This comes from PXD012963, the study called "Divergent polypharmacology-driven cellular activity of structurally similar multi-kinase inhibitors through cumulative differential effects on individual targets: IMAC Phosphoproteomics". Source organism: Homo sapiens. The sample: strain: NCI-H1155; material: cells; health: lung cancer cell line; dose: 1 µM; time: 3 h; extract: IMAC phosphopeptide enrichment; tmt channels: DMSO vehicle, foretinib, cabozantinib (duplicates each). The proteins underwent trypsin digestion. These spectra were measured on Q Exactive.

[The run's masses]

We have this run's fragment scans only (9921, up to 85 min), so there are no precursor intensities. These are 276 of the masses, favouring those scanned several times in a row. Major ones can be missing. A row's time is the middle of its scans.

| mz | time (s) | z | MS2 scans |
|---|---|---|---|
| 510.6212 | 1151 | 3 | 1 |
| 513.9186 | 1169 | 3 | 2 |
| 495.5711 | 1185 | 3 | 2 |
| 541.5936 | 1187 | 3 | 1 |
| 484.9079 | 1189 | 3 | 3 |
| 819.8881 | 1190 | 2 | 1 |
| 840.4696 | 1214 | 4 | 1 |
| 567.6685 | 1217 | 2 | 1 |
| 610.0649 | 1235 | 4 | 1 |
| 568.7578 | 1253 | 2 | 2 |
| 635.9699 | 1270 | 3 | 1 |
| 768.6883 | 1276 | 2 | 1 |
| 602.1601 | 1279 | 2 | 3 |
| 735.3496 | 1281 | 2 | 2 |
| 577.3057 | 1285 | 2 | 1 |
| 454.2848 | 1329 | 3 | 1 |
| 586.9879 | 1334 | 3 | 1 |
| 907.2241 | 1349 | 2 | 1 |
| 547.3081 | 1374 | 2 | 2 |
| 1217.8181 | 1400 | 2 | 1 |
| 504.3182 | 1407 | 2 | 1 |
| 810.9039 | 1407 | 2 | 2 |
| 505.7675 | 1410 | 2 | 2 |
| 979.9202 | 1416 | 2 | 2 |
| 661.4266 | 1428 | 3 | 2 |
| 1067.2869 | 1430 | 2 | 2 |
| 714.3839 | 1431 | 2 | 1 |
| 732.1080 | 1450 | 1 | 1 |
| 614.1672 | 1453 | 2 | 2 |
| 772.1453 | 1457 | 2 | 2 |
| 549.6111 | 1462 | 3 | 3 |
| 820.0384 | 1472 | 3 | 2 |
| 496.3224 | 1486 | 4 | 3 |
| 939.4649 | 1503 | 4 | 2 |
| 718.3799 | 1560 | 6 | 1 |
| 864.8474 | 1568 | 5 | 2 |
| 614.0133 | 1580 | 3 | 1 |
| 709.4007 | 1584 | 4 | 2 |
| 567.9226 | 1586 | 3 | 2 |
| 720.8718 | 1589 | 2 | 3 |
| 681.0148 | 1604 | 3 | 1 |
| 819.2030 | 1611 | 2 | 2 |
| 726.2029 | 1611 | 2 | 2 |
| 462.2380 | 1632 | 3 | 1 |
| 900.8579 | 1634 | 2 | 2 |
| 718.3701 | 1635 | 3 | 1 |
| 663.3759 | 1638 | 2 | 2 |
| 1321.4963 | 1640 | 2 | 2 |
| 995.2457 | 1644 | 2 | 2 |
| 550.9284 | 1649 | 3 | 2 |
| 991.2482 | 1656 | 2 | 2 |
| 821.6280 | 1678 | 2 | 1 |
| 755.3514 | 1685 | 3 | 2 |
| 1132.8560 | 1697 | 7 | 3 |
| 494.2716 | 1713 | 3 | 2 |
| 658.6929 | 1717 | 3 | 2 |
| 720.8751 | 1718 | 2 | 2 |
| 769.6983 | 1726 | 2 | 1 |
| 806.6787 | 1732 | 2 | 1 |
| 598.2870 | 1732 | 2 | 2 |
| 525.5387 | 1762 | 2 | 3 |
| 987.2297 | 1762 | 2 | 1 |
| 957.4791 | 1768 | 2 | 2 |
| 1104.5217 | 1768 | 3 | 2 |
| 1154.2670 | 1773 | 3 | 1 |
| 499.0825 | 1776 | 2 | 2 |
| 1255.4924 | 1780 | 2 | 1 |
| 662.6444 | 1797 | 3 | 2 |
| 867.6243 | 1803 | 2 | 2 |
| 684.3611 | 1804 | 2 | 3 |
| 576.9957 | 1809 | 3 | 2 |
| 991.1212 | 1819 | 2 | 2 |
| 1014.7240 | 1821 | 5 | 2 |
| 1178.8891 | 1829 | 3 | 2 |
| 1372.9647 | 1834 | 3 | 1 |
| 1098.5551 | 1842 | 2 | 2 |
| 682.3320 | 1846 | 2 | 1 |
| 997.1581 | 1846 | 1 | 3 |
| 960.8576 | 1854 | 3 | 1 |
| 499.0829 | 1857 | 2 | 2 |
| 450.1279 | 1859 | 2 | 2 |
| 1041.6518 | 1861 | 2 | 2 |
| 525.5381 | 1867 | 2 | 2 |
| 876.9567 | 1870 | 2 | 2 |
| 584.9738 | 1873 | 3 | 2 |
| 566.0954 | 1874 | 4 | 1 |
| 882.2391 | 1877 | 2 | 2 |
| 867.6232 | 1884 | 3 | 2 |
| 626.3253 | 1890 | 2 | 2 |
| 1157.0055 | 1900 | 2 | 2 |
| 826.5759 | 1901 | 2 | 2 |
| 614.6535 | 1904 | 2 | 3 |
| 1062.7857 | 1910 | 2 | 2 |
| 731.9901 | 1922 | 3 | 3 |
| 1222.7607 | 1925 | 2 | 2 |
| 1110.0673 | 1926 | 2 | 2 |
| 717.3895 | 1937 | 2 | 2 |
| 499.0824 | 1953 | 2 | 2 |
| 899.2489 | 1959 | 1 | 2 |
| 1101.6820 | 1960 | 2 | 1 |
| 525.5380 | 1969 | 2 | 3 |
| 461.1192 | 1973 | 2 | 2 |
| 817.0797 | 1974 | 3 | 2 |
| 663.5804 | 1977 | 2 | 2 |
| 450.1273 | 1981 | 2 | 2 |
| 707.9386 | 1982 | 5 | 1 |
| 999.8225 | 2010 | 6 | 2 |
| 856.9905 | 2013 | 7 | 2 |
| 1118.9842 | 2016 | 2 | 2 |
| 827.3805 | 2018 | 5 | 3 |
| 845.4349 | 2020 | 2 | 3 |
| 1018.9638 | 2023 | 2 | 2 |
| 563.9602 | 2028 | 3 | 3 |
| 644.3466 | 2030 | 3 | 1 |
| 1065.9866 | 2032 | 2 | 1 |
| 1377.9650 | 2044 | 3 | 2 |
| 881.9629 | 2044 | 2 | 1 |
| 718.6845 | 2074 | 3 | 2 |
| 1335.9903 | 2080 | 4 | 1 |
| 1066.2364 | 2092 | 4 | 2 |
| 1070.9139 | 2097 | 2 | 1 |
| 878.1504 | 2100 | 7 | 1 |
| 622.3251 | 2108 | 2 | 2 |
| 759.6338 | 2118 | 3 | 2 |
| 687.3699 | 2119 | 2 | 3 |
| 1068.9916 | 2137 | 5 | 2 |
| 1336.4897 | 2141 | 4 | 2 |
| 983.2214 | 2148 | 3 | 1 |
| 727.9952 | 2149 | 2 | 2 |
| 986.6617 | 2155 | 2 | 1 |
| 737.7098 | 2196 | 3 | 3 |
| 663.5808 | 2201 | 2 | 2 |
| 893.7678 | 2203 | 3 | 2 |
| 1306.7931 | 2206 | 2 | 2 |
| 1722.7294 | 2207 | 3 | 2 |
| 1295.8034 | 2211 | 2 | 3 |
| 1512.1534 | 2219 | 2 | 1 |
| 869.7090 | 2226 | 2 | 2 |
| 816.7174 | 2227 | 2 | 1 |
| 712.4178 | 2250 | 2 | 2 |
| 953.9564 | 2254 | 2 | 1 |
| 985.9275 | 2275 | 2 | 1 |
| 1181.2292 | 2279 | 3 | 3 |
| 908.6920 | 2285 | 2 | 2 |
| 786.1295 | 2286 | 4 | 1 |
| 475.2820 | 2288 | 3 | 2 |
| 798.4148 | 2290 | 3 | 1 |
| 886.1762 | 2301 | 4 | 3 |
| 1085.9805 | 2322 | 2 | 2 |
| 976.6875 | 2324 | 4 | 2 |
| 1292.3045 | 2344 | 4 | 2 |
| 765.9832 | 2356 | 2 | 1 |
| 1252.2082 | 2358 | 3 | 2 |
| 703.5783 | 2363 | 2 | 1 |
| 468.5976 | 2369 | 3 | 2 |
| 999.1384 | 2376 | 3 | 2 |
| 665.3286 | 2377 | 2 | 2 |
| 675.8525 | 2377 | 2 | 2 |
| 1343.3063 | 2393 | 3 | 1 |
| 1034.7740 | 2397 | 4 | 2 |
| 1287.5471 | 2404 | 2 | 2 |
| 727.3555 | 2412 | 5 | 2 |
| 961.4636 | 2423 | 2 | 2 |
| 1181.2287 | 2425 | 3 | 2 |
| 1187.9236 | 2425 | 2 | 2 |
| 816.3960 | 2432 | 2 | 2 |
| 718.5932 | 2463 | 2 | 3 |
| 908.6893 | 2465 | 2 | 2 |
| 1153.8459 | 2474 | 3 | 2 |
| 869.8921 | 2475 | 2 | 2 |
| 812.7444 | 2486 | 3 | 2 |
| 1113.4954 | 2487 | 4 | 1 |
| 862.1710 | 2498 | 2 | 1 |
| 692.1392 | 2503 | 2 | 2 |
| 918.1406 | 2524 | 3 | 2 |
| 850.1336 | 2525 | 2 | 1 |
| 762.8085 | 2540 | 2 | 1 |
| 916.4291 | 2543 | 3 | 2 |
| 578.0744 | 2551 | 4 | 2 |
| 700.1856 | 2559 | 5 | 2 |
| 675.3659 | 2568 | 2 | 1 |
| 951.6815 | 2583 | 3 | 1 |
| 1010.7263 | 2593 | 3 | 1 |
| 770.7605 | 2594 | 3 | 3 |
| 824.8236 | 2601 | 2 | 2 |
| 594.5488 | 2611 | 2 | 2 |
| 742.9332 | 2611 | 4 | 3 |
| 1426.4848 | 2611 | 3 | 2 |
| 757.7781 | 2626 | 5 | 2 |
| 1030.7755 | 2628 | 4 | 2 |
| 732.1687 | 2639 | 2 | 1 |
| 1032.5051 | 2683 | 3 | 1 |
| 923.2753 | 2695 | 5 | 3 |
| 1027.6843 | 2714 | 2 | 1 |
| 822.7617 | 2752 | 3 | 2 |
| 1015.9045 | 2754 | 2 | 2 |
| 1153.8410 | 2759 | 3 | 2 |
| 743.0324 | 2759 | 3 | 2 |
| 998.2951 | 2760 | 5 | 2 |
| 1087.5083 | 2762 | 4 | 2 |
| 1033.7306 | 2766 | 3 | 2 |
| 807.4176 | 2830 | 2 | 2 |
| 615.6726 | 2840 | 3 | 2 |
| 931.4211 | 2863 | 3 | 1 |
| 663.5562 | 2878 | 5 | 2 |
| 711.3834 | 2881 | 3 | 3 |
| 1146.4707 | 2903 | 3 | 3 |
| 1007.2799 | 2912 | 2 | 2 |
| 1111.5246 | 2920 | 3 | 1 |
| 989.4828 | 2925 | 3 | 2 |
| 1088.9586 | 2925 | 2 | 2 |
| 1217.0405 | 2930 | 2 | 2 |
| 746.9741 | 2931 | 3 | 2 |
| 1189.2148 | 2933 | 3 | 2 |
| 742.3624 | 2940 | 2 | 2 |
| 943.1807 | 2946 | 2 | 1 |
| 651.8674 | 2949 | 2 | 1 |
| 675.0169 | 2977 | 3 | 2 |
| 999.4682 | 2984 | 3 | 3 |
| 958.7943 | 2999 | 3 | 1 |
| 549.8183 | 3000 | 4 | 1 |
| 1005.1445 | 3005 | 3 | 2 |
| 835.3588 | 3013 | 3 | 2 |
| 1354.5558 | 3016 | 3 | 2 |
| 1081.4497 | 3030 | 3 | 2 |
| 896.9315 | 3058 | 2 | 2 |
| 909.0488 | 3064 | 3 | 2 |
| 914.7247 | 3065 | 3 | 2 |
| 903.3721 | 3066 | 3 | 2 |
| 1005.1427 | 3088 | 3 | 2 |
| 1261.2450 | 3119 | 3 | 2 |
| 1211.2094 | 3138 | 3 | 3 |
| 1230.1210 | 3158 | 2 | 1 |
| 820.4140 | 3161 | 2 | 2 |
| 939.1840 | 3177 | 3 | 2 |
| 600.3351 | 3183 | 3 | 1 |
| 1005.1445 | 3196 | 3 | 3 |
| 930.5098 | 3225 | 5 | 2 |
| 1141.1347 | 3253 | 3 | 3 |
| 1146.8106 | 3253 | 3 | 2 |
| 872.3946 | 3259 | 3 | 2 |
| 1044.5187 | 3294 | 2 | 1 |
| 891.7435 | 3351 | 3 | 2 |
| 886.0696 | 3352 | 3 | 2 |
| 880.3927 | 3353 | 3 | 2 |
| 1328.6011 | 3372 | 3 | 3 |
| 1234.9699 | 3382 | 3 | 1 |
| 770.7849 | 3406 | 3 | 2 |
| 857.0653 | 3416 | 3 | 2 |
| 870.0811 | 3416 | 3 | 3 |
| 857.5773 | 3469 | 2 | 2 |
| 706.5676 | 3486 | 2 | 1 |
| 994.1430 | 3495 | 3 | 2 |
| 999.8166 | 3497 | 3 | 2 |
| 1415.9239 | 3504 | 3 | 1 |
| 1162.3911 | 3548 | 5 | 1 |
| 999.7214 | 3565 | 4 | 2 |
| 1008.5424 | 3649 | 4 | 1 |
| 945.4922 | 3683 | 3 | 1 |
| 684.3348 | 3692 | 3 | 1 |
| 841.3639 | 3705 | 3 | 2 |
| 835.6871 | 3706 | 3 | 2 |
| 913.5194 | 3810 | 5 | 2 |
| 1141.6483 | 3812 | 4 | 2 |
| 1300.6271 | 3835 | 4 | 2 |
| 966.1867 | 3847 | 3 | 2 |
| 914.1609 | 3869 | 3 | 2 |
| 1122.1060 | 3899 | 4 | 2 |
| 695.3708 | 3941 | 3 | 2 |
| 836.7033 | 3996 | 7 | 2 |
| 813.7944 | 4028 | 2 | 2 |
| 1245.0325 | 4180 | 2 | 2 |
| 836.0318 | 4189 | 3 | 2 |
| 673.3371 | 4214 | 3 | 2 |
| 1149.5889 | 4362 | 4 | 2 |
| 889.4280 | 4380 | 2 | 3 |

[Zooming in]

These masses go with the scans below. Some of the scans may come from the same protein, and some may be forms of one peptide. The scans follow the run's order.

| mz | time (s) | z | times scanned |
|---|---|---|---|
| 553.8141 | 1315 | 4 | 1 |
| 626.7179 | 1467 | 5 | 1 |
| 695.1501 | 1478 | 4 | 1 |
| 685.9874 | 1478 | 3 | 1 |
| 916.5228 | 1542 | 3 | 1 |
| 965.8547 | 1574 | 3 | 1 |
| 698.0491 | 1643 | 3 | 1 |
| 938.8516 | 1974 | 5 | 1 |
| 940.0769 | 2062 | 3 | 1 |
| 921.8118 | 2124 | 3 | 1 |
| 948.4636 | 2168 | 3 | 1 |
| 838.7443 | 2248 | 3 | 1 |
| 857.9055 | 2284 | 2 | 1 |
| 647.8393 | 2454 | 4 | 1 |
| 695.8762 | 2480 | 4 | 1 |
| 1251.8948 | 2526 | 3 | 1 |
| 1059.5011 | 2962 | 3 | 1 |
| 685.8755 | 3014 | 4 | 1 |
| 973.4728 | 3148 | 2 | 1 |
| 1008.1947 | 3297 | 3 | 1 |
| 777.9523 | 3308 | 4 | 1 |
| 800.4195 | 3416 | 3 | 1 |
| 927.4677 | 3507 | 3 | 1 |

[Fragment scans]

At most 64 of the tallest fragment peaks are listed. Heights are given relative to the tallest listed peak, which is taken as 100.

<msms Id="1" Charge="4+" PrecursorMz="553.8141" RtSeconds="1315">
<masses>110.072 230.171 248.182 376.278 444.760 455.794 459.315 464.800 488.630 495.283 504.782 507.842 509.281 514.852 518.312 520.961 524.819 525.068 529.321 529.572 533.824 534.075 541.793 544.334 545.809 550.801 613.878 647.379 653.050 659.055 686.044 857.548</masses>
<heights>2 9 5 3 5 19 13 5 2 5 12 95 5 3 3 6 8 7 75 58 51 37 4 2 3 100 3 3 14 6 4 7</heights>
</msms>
Fragment ions:
376.28: y1
459.32: y4++
507.84: y5++
544.33: b3
444.76: b6++
509.28: b7++
613.88: y7-H3PO4++
550.80: b8-H3PO4++
529.32: p-H3PO4++++
230.17: whole tag
529.57: p-H3PO4++++ isotope
Sequence: [TMT6plex]-TVNSTRET[Phospho]PPK[TMT6plex]SK[TMT6plex] (99%)
Source protein: Heterochromatin protein 1-binding protein 3 (HP1BP3, Q5SSJ5)

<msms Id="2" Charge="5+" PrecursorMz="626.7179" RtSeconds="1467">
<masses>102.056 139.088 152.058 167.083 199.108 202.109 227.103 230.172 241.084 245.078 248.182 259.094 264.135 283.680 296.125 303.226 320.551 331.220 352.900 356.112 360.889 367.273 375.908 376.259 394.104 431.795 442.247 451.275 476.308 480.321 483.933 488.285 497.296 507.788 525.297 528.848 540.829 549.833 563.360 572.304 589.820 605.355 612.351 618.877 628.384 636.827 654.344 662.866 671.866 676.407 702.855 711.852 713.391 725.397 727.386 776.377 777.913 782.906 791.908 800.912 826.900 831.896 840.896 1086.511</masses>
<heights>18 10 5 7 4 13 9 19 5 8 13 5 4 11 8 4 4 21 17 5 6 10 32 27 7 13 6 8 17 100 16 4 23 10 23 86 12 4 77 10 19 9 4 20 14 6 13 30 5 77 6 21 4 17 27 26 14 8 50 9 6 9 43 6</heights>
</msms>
Fragment ions:
367.27: y2++
431.80: y3++
480.32: y4++
320.55: y4+++
528.85: y5++
352.90: y5+++
612.35: y6++
725.40: y8++
483.93: y8+++
331.22: b1
525.30: b5++
589.82: b6++
654.34: b7++
711.85: b8++
776.38: b9++
840.90: b10++
563.36: y6-H3PO4++
676.41: y8-H3PO4++
497.30: b3-H3PO4
476.31: b5-H3PO4++
540.83: b6-H3PO4++
605.36: b7-H3PO4++
662.87: b8-H3PO4++
702.86: b8-H2O++
727.39: b9-H3PO4++
791.91: b10-H3PO4++
831.90: b10-H2O++
303.23: a1
199.11: int(EP-CO)
227.10: int(EP)
241.08: int(EE-H2O)
245.08: int(ED)
259.09: int(EE)
394.10: int(PES[Phospho])
102.06: immonium E
230.17: whole tag
Sequence: [TMT6plex]-TPS[Phospho]PK[TMT6plex]EEDEEPES[Phospho]PPEK[TMT6plex]K[TMT6plex] (95%)
Source protein: Nuclear ubiquitous casein and cyclin-dependent kinase substrate 1 (NUCKS1, Q9H1E3)

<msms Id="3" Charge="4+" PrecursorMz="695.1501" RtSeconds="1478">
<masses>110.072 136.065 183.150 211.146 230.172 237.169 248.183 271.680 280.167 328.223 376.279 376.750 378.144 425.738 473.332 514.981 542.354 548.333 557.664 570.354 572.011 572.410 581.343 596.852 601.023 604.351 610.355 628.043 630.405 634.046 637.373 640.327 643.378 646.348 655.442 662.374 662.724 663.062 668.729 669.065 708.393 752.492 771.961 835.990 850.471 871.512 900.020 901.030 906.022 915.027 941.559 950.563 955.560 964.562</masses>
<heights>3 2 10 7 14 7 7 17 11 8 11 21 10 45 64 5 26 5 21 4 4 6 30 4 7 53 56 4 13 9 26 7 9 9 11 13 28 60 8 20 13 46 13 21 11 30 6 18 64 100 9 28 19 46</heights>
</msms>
Fragment ions:
376.28: y1
473.33: y2
237.17: y2++
640.33: y3
850.47: y5
425.74: y5++
630.41: b5++
771.96: b8++
514.98: b8+++
835.99: b9++
557.66: b9+++
871.51: b10++
581.34: b10+++
915.03: b11++
610.36: b11+++
964.56: b12++
643.38: b12+++
542.35: y3-H3PO4
271.68: y3-H3PO4++
655.44: y4-H3PO4
328.22: y4-H3PO4++
752.49: y5-H3PO4
376.75: y5-H3PO4++
906.02: b11-H2O++
955.56: b12-H2O++
183.15: int(PL-CO)
211.15: int(PL)
378.14: int(PLS[Phospho])
230.17: whole tag
Sequence: [TMT6plex]-GK[TMT6plex]EK[TMT6plex]EPGEQASVPLS[Phospho]PK[TMT6plex] (99%)
Source protein: Huntingtin (HTT, P42858)

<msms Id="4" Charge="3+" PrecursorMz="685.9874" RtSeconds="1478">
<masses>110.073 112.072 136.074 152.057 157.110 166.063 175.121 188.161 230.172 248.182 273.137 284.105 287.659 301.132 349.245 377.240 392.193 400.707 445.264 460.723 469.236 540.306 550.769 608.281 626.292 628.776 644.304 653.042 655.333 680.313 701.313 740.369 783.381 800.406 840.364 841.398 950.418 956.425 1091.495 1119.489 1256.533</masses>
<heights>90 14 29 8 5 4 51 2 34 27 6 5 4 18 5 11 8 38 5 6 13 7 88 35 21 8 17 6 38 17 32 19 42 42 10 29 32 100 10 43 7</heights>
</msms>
Fragment ions:
175.12: y1
445.26: y3
287.66: y4++
800.41: y6
400.71: y6++
469.24: y7++
550.77: y8++
608.28: y9++
701.31: y11++
840.36: y13++
377.24: b1
540.31: b2
655.33: b3
841.40: b5
956.43: b6
1119.49: b7
628.78: b8++
157.11: y1-H2O
783.38: y6-NH3
392.19: y6-NH3++
460.72: y7-NH3++
349.25: a1
1091.50: a7
680.31: p-NH3+++
273.14: int(YH-CO)
301.13: int(YH)
626.29: int(PEENR)
110.07: immonium H
136.07: immonium Y
230.17: whole tag
Sequence: [TMT6plex]-FYDADDYHPEENRR (99%)
Source protein: Probable gluconokinase (IDNK, Q5T6J7)

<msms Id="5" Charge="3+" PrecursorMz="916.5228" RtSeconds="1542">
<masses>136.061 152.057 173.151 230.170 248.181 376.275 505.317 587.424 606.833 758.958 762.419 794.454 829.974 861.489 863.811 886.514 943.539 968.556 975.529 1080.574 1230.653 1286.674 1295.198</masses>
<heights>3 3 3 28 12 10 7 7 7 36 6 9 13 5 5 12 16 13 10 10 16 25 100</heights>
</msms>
Fragment ions:
376.28: y1
505.32: y2
762.42: y4
861.49: y5
975.53: y6
758.96: y9++
1080.57: y14++
587.42: b1
968.56: b4
1230.65: b6
794.45: b7++
829.97: b8++
886.51: b9++
943.54: b10++
230.17: whole tag
Sequence: [TMT6plex]-K[TMT6plex]HEDFDK[TMT6plex]AINVQEEK[TMT6plex] via the M+1 peak (99%)
Source protein: Spectrin alpha chain, non-erythrocytic 1 (SPTAN1, Q13813)

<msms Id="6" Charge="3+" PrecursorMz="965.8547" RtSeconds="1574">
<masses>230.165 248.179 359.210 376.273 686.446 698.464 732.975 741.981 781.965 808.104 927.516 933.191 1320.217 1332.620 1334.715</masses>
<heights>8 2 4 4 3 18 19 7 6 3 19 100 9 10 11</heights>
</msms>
Fragment ions:
376.27: y1
686.45: y4
698.46: y8++
781.97: y9++
359.21: b1
1332.62: b10
732.98: y9-H3PO4++
Sequence: [TMT6plex]-EWNGVVSESDS[Phospho]PVK[TMT6plex]RPGRK[TMT6plex] via the M+1 peak (85%)
Source protein: DNA ligase 1 (LIG1, P18858)

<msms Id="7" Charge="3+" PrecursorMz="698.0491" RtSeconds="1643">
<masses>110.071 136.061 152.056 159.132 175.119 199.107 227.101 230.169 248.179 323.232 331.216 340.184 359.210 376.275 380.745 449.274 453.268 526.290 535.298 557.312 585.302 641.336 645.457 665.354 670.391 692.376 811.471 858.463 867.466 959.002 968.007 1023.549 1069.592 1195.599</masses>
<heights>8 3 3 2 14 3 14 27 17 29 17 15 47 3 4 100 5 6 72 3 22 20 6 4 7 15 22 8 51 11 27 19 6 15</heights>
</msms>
Fragment ions:
175.12: y1
645.46: y3
323.23: y3++
380.75: y4++
449.27: y5++
1069.59: y7
535.30: y7++
641.34: y9++
867.47: y13++
359.21: b1
585.30: b3
811.47: b5
1023.55: b7
1195.60: b9
526.29: y7-H2O++
858.46: y13-H2O++
331.22: a1
557.31: a3
692.38: p-NH3+++
199.11: int(PE-CO)
227.10: int(PE)
340.18: int(PEI)
453.27: int(PEIL)
110.07: immonium H
230.17: whole tag
Sequence: [TMT6plex]-EPEILPDGDHDLK[TMT6plex]R (99%)
Source protein: Fructose-bisphosphate aldolase A (ALDOA, P04075) (or a close relative)

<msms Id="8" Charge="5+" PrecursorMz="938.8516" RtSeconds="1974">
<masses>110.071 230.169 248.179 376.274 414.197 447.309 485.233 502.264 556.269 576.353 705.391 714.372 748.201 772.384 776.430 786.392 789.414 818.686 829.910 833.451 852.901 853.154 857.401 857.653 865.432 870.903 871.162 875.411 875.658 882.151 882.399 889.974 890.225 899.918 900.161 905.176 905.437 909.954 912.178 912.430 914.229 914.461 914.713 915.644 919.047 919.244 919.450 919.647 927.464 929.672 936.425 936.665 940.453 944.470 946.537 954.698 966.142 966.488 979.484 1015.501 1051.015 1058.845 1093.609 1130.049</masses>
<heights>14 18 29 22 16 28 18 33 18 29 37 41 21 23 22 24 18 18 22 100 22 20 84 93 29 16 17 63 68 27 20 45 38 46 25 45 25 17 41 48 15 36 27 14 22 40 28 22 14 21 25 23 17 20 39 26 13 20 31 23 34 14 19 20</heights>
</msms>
Fragment ions:
376.27: y1
447.31: y2
576.35: y3
705.39: y4
776.43: y5
833.45: y6
946.54: y7
1093.61: y8
502.26: b6++
772.38: b11++
789.41: b16+++
110.07: immonium H
230.17: whole tag
Sequence: [TMT6plex]-DRVHHEPQLSDK[TMT6plex]VHNDAQS[Phospho]FDYDHDAFLGAEEAK[TMT6plex] via the M+2 peak (45%); else [TMT6plex]-DRVHHEPQLSDK[TMT6plex]VHN[Deamidated]DAQS[Phospho]FDYDHDAFLGAEEAK[TMT6plex] via the M+1 peak (20%); else [TMT6plex]-DRVHHEPQLS[Phospho]DK[TMT6plex]VHNDAQSFDYDHDAFLGAEEAK[TMT6plex] via the M+2 peak (15%)
Source protein: Calumenin (CALU, O43852), if the peptide is right

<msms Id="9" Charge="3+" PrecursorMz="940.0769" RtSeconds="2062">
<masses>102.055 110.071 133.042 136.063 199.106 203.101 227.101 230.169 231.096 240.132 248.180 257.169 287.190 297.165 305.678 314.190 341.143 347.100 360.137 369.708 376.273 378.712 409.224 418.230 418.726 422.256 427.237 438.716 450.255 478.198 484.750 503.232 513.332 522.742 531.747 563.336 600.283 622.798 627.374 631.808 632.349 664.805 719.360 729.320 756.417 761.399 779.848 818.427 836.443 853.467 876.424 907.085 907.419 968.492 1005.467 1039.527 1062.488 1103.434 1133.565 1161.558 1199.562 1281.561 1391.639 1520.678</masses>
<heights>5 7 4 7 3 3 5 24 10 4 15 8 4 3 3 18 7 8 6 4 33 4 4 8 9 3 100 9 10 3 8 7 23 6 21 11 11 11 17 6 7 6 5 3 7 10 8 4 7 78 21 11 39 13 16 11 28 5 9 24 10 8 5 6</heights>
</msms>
Fragment ions:
376.27: y1
513.33: y2
257.17: y2++
756.42: y4
378.71: y4++
287.19: b1
369.71: y4-H2O++
1391.64: y9-H2O
1520.68: y10-NH3
907.09: p-H3PO4+++
102.06: immonium E
110.07: immonium H
230.17: whole tag
907.42: p-H3PO4+++ isotope
Sequence: [TMT6plex]-GEELT[Phospho]YDYQFDFEDDQHK[TMT6plex] via the M+1 peak (20%); else [TMT6plex]-GEELTY[Phospho]DYQFDFEDDQHK[TMT6plex] via the M+1 peak (15%)
Too few site-determining ions to place the modification firmly.
Source protein: Histone-lysine N-methyltransferase 2D (KMT2D, O14686), if the peptide is right

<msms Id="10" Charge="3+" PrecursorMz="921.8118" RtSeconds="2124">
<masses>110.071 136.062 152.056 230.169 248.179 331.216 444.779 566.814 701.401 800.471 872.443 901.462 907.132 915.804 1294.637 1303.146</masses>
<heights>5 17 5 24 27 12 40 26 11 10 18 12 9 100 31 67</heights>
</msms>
Fragment ions:
444.78: y5++
566.81: y7++
331.22: b1
701.40: b4
800.47: b5
1294.64: b18++
915.80: p-NH3+++
230.17: whole tag
Sequence: [TMT6plex]-TIQEVLEEQSEDEDREAK[TMT6plex]R via the M+1 peak (90%)
Source protein: DNA ligase 1 (LIG1, P18858)

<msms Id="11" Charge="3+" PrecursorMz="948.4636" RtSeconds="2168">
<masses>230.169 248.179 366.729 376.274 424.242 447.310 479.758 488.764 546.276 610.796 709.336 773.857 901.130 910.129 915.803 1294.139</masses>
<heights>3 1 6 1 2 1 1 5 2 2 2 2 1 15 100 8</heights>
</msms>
Fragment ions:
376.27: y1
447.31: y2
366.73: y4++
424.24: y5++
488.76: y6++
546.28: y7++
610.80: y8++
479.76: y6-H2O++
709.34: y10-H3PO4++
773.86: y11-H3PO4++
230.17: whole tag
Sequence: [TMT6plex]-RTIQEVLEEQS[Phospho]EDEDREAK[TMT6plex] via the M+1 peak (98%)
Source protein: DNA ligase 1 (LIG1, P18858)

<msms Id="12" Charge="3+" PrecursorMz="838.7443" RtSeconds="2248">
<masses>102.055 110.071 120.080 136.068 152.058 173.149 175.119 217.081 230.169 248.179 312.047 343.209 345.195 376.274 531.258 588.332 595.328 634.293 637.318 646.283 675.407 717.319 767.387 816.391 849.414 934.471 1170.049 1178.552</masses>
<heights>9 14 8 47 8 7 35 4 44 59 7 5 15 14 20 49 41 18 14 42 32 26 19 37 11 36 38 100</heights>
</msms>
Fragment ions:
175.12: y1
634.29: y5
849.41: y12++
934.47: y14++
345.20: b1
531.26: b3
646.28: b4
717.32: b5
816.39: b6
1170.05: b17++
102.06: immonium E
230.17: whole tag
Sequence: [TMT6plex]-DADDAVYELN[Deamidated]GK[TMT6plex]ELC[Carbamidomethyl]GER via the M+1 peak (90%)
Source protein: Serine/arginine-rich splicing factor 6 (SRSF6, Q13247)

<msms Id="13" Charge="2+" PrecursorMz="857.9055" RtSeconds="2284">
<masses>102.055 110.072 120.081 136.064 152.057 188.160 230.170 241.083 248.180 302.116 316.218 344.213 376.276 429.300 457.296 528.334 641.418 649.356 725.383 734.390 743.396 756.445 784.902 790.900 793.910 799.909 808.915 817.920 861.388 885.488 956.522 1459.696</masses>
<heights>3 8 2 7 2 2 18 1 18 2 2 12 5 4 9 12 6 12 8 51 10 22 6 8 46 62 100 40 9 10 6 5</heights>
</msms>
Fragment ions:
344.21: b1
457.30: b2
528.33: b3
641.42: b4
756.45: b5
885.49: b6
956.52: b7
649.36: b10++
861.39: y8-H3PO4
734.39: b12-H3PO4++
316.22: a1
429.30: a2
808.92: p-H3PO4++
102.06: immonium E
230.17: whole tag
Sequence: [TMT6plex]-NLALDEAGQRS[Phospho]TM (65%); else [TMT6plex]-NLALDEAGQRST[Phospho]M (35%)
Too few site-determining ions to place the modification firmly.
Source protein: Plasma membrane ascorbate-dependent reductase CYBRD1 (CYBRD1, Q53TN4)

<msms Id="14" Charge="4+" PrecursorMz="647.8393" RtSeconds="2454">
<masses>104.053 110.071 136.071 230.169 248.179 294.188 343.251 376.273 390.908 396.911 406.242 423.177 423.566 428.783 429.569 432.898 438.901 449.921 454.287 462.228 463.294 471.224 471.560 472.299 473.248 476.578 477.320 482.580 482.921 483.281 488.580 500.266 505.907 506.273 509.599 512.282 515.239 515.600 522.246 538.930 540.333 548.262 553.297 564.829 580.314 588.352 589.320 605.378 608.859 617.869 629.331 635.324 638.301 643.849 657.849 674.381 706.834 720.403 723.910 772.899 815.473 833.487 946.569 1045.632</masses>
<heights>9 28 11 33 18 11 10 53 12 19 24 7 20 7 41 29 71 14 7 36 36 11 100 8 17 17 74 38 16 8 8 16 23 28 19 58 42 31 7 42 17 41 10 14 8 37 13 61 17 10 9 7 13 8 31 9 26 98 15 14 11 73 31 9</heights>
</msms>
Fragment ions:
376.27: y1
477.32: y2
605.38: y3
720.40: y4
833.49: y5
946.57: y6
1045.63: y7
343.25: b1
638.30: b7++
706.83: b8++
471.56: b8+++
515.24: b9+++
548.26: b10+++
588.35: y3-NH3
294.19: y3-H2O++
815.47: y5-H2O
428.78: b4-H3PO4++
512.28: b5-H3PO4++
589.32: b7-H3PO4++
657.85: b8-H3PO4++
772.90: b10-H3PO4++
423.18: int(PGHM)
522.25: int(PGHMV)
635.32: int(PGHMVI)
104.05: immonium M
110.07: immonium H
230.17: whole tag
Sequence: [TMT6plex]-IS[Phospho]SK[TMT6plex]S[Phospho]PGHMVILDQTK[TMT6plex] (60%); else [TMT6plex]-ISS[Phospho]K[TMT6plex]S[Phospho]PGHMVILDQTK[TMT6plex] (35%)
Too few site-determining ions to place the modification firmly.
Source protein: SAFB-like transcription modulator (SLTM, Q9NWH9)

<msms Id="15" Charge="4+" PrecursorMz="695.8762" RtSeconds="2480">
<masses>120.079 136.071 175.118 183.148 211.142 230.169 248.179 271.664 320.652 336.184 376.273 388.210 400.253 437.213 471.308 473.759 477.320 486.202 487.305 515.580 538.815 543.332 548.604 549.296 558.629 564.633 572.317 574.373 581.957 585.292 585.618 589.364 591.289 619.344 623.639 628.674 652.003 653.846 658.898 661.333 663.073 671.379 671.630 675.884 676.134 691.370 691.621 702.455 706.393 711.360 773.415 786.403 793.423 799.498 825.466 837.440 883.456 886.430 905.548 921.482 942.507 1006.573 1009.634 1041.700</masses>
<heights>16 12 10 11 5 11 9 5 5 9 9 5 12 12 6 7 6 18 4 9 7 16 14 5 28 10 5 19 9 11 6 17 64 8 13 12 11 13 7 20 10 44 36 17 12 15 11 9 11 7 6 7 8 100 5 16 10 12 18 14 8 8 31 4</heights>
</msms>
Fragment ions:
175.12: y1
589.36: y5
799.50: y7
400.25: y7++
1009.63: y9
905.55: y14++
1006.57: y16++
320.65: b3++
486.20: b6++
515.58: b9+++
548.60: b10+++
886.43: b11++
591.29: b11+++
623.64: b12+++
661.33: b13+++
271.66: b3-H3PO4++
336.18: b4-H3PO4++
437.21: b6-H3PO4++
773.42: b10-H3PO4++
837.44: b11-H3PO4++
942.51: b13-H3PO4++
691.37: p-H2O++++
691.62: p-NH3++++
183.15: int(PL-CO)
211.14: int(PL)
487.31: int(EK[TMT6plex])
230.17: whole tag
Sequence: [TMT6plex]-S[Phospho]RSESDSEK[TMT6plex]VQPLPISTIIR (60%); else [TMT6plex]-SRS[Phospho]ESDSEK[TMT6plex]VQPLPISTIIR (40%)
Too few site-determining ions to place the modification firmly.
Source protein: E3 ubiquitin-protein ligase MSL2 (MSL2, Q9HCI7)

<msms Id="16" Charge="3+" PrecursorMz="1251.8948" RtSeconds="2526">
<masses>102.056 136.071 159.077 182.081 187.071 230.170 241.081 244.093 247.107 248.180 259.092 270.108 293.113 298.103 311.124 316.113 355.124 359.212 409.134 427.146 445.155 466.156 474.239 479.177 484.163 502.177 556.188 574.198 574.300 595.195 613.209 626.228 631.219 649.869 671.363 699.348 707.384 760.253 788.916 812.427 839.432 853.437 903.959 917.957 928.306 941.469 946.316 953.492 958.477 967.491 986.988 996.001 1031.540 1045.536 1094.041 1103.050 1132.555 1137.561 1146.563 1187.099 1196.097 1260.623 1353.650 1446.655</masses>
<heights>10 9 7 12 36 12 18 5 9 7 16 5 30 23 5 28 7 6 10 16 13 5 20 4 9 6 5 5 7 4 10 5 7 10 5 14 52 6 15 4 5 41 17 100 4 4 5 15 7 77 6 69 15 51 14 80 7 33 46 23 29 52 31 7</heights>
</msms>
Fragment ions: nothing assigned
Sequence: unassigned

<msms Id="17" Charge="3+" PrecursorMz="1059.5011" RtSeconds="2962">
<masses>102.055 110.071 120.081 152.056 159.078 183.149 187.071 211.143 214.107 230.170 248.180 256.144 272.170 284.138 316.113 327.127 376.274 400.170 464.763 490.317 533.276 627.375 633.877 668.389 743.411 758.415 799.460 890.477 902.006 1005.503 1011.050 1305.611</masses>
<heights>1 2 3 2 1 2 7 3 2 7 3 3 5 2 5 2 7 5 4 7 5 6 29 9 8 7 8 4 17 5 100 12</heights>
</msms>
Fragment ions:
376.27: y1
490.32: y2
627.38: y3
758.42: y4
464.76: y6++
533.28: b3
743.41: b5
890.48: b6
1005.50: b7
1305.61: b10
316.11: int(GEE)
102.06: immonium E
110.07: immonium H
120.08: immonium F
230.17: whole tag
Sequence: [TMT6plex]-ESSPLFDDGQPWGEETEDGIMHNK[TMT6plex] (90%)
Source protein: Kinetochore protein NDC80 homolog (NDC80, O14777)

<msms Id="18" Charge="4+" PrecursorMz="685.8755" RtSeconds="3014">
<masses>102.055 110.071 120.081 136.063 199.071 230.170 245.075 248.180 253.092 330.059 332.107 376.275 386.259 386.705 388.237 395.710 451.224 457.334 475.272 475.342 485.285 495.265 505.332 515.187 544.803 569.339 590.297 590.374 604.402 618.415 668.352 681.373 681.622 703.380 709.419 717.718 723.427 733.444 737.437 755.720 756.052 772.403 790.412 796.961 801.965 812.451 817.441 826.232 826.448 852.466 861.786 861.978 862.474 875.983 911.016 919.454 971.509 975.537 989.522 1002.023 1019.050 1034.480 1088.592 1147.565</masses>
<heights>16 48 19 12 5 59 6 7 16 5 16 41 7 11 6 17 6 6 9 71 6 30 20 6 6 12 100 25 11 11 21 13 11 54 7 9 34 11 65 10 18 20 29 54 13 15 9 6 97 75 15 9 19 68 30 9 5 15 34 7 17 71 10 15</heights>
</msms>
Fragment ions:
376.28: y1
475.34: y2
590.37: y3
737.44: y4
852.47: y5
989.52: y6
495.27: y6++
1088.59: y7
544.80: y7++
723.43: y8++
796.96: y9++
569.34: y10+++
911.02: y11++
975.54: y12++
1019.05: y13++
388.24: b2
475.27: b3
590.30: b4
703.38: b5
790.41: b6
919.45: b7
1034.48: b8
1147.57: b9
826.45: b11++
875.98: b12++
1002.02: b14++
668.35: b14+++
755.72: b16+++
457.33: y2-H2O
971.51: y6-H2O
772.40: b6-H2O
817.44: b11-H2O++
681.37: p-NH3++++
245.08: int(ED)
253.09: int(HD)
332.11: int(SED)
505.33: int(FK[TMT6plex])
515.19: int(HDFD)
604.40: int(FK[TMT6plex]V)
618.42: int(LFK[TMT6plex])
709.42: int(K[TMT6plex]VHD)
733.44: int(DLFK[TMT6plex])
102.06: immonium E
110.07: immonium H
120.08: immonium F
230.17: whole tag
681.62: p-NH3++++ isotope
756.05: b16+++ isotope
Sequence: [TMT6plex]-SASDLSEDLFK[TMT6plex]VHDFDVK[TMT6plex] via the M+1 peak (99%)
Source protein: RNA polymerase-associated protein RTF1 homolog (RTF1, Q92541)

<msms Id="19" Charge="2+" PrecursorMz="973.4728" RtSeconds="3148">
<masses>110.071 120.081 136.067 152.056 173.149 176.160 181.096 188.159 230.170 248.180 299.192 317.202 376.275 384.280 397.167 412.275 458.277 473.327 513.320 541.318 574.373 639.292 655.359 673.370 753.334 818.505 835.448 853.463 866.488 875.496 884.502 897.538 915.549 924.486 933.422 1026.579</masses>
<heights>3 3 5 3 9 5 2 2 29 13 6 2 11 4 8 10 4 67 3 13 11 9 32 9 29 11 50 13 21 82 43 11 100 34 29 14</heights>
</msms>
Fragment ions:
376.28: y1
473.33: y2
574.37: y3
818.51: y5
915.55: y6
458.28: y6++
397.17: b1
639.29: b3
753.33: b4
897.54: y6-H2O
412.28: b2-H3PO4
541.32: b3-H3PO4
655.36: b4-H3PO4
933.42: b6-H3PO4
924.49: p-H3PO4++
120.08: immonium F
230.17: whole tag
Sequence: [TMT6plex]-S[Phospho]LENPT[Phospho]PPFTPK[TMT6plex] (99%)
Source protein: Rho guanine nucleotide exchange factor 11 (ARHGEF11, O15085)

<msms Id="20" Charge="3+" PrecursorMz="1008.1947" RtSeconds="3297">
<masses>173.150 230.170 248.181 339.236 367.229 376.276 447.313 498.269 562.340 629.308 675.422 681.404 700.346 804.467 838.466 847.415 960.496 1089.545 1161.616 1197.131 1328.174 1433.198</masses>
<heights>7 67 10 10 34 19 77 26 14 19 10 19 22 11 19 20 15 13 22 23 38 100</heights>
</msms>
Fragment ions:
376.28: y1
447.31: y2
562.34: y3
675.42: y4
804.47: y5
681.40: y8++
838.47: y11++
1161.62: y16++
1197.13: y17++
1328.17: y19++
367.23: b1
498.27: b2
629.31: b3
700.35: b4
847.42: b5
960.50: b6
1089.55: b7
339.24: a1
230.17: whole tag
Sequence: [TMT6plex]-HMMAFIEQEANEK[TMT6plex]AEEIDAK[TMT6plex] via the M+1 peak (98%)
Source protein: V-type proton ATPase subunit E 1 (ATP6V1E1, P36543) (or a close relative)

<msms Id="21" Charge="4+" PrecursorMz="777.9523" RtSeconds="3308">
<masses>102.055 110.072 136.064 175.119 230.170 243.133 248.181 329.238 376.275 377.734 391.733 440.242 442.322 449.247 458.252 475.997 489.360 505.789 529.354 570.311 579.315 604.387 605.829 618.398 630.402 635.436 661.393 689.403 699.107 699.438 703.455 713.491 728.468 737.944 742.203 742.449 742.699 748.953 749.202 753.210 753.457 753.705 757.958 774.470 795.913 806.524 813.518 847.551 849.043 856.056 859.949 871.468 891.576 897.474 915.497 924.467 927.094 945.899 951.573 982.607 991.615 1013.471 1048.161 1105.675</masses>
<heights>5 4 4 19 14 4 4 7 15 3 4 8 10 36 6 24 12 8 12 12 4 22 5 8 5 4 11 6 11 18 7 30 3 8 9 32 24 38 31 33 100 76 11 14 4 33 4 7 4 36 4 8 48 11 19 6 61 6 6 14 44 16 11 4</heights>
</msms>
Fragment ions:
175.12: y1
713.49: y8++
476.00: y8+++
806.52: y10++
856.06: y11++
891.58: y12++
927.09: y13++
618.40: y13+++
991.62: y14++
1048.16: y15++
699.11: y15+++
1105.68: y16++
329.24: b1
442.32: b2
529.35: b3
630.40: b4
1013.47: b7
847.55: y11-NH3++
982.61: y14-H2O++
915.50: b7-H3PO4
753.21: p-H3PO4++++
243.13: int(LE)
102.06: immonium E
230.17: whole tag
699.44: y15+++ isotope
753.46: p-H3PO4++++ isotope
753.71: p-H3PO4++++ 2nd isotope
Sequence: [TMT6plex]-VLSTS[Phospho]TDLEAAVADALK[TMT6plex]K[TMT6plex]PVRR via the M+1 peak (65%); else [TMT6plex]-VLSTST[Phospho]DLEAAVADALK[TMT6plex]K[TMT6plex]PVRR via the M+1 peak (30%)
Too few site-determining ions to place the modification firmly.
Source protein: CLIP-associating protein 1 (CLASP1, Q7Z460)

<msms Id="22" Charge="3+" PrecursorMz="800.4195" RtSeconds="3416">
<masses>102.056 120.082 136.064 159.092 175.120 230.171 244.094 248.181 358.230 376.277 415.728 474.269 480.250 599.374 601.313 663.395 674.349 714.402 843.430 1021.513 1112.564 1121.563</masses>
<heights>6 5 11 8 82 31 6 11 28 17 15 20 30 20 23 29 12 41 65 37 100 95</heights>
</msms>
Fragment ions:
175.12: y1
474.27: y4
674.35: y6
415.73: y7++
480.25: y8++
601.31: y10++
843.43: y14++
1021.51: y17++
358.23: b1
599.37: b3
714.40: b4
244.09: int(QD)
102.06: immonium E
230.17: whole tag
Sequence: [TMT6plex]-QIQDQLNELEERAEALDR (99%)
Source protein: RNA polymerase-associated protein RTF1 homolog (RTF1, Q92541)

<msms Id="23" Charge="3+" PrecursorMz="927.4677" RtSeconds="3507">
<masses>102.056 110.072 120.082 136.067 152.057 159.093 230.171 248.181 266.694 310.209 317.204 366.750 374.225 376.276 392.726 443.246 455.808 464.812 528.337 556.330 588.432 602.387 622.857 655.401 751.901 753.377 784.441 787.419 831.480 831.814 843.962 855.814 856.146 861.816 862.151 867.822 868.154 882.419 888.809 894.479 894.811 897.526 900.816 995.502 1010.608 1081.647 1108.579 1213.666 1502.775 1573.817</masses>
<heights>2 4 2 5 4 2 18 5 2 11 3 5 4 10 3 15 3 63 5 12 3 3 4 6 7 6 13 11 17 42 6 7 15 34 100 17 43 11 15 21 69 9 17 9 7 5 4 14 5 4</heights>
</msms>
Fragment ions:
376.28: y1
266.69: y2++
310.21: y3++
366.75: y4++
464.81: y6++
317.20: b1
374.23: b2
753.38: b5
882.42: b6
995.50: b7
1108.58: b8
602.39: y3-NH3
455.81: y6-H2O++
622.86: y9-H3PO4++
751.90: y13-H3PO4++
787.42: y14-H3PO4++
843.96: y15-H3PO4++
443.25: b3-H3PO4
556.33: b4-H3PO4
655.40: b5-H3PO4
784.44: b6-H3PO4
897.53: b7-H3PO4
1010.61: b8-H3PO4
1081.65: b9-H3PO4
894.48: p-H3PO4+++
102.06: immonium E
230.17: whole tag
894.81: p-H3PO4+++ isotope
Sequence: [TMT6plex]-SGS[Phospho]IVELIAGGGSSC[Carbamidomethyl]S[Phospho]PVLSRK[TMT6plex] via the M+1 peak (80%); else [TMT6plex]-SGS[Phospho]IVELIAGGGSS[Phospho]C[Carbamidomethyl]SPVLSRK[TMT6plex] via the M+1 peak (15%)
Too few site-determining ions to place the modification firmly.
Source protein: Huntingtin (HTT, P42858)

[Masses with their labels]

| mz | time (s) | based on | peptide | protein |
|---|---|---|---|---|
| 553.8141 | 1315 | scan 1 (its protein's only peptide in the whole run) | [TMT6plex]-TVNSTRET[Phospho]PPK[TMT6plex]SK[TMT6plex] | HP1BP3 (rests on one peptide) |
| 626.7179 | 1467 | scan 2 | [TMT6plex]-TPS[Phospho]PK[TMT6plex]EEDEEPES[Phospho]PPEK[TMT6plex]K[TMT6plex] | NUCKS1 |
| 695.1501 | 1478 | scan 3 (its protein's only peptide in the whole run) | [TMT6plex]-GK[TMT6plex]EK[TMT6plex]EPGEQASVPLS[Phospho]PK[TMT6plex] | HTT (rests on one peptide) |
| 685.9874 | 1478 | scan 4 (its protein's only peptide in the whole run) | [TMT6plex]-FYDADDYHPEENRR | IDNK (rests on one peptide) |
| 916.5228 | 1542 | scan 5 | [TMT6plex]-K[TMT6plex]HEDFDK[TMT6plex]AINVQEEK[TMT6plex] via the M+1 peak | SPTAN1 |
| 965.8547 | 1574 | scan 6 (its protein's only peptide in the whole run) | [TMT6plex]-EWNGVVSESDS[Phospho]PVK[TMT6plex]RPGRK[TMT6plex] via the M+1 peak | LIG1 (rests on one peptide) |
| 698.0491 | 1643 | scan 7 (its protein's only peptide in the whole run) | [TMT6plex]-EPEILPDGDHDLK[TMT6plex]R | ALDOA (or a close relative) (rests on one peptide) |
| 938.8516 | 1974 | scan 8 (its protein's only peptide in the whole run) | [TMT6plex]-DRVHHEPQLSDK[TMT6plex]VHNDAQS[Phospho]FDYDHDAFLGAEEAK[TMT6plex] via the M+2 peak (only a guess) | CALU, if the peptide is right (rests on one peptide) |
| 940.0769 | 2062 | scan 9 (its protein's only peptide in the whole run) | [TMT6plex]-GEELT[Phospho]YDYQFDFEDDQHK[TMT6plex] via the M+1 peak (only a guess) | KMT2D, if the peptide is right (rests on one peptide) |
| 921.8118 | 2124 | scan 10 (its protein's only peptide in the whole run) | [TMT6plex]-TIQEVLEEQSEDEDREAK[TMT6plex]R via the M+1 peak | LIG1 (rests on one peptide) |
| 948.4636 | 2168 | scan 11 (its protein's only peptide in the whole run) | [TMT6plex]-RTIQEVLEEQS[Phospho]EDEDREAK[TMT6plex] via the M+1 peak | LIG1 (rests on one peptide) |
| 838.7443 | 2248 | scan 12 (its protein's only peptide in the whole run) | [TMT6plex]-DADDAVYELN[Deamidated]GK[TMT6plex]ELC[Carbamidomethyl]GER via the M+1 peak | SRSF6 (rests on one peptide) |
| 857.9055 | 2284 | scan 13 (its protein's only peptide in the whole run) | [TMT6plex]-NLALDEAGQRS[Phospho]TM (site uncertain) | CYBRD1 (rests on one peptide) |
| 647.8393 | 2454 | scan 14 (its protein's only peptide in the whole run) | [TMT6plex]-IS[Phospho]SK[TMT6plex]S[Phospho]PGHMVILDQTK[TMT6plex] (site uncertain) | SLTM (rests on one peptide) |
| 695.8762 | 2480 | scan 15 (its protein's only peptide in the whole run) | [TMT6plex]-S[Phospho]RSESDSEK[TMT6plex]VQPLPISTIIR (site uncertain) | MSL2 (rests on one peptide) |
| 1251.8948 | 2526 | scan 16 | unknown | - |
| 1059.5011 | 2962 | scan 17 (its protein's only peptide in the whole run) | [TMT6plex]-ESSPLFDDGQPWGEETEDGIMHNK[TMT6plex] | NDC80 (rests on one peptide) |
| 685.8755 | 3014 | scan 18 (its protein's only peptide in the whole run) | [TMT6plex]-SASDLSEDLFK[TMT6plex]VHDFDVK[TMT6plex] via the M+1 peak | RTF1 (rests on one peptide) |
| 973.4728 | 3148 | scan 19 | [TMT6plex]-S[Phospho]LENPT[Phospho]PPFTPK[TMT6plex] | ARHGEF11 |
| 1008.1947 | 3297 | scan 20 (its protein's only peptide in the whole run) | [TMT6plex]-HMMAFIEQEANEK[TMT6plex]AEEIDAK[TMT6plex] via the M+1 peak | ATP6V1E1 (or a close relative) (rests on one peptide) |
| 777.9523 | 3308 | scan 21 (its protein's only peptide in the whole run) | [TMT6plex]-VLSTS[Phospho]TDLEAAVADALK[TMT6plex]K[TMT6plex]PVRR via the M+1 peak (site uncertain) | CLASP1 (rests on one peptide) |
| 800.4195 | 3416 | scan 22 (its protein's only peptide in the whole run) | [TMT6plex]-QIQDQLNELEERAEALDR | RTF1 (rests on one peptide) |
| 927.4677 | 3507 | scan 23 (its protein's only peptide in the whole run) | [TMT6plex]-SGS[Phospho]IVELIAGGGSSC[Carbamidomethyl]S[Phospho]PVLSRK[TMT6plex] via the M+1 peak (site uncertain) | HTT (rests on one peptide) |

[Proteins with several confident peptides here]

- Scans 3 and 23: 2 peptides of Huntingtin (HTT, P42858). These scans cover residues 417-438 and 1185-1201 of its 3142 residues.
- Scans 6, 10 and 11: 3 peptides of DNA ligase 1 (LIG1, P18858). These scans cover residues 41-59 and 131-150 of its 919 residues.
- Scans 18 and 22: 2 peptides of RNA polymerase-associated protein RTF1 homolog (RTF1, Q92541). These scans cover residues 534-551 and 650-667 of its 710 residues.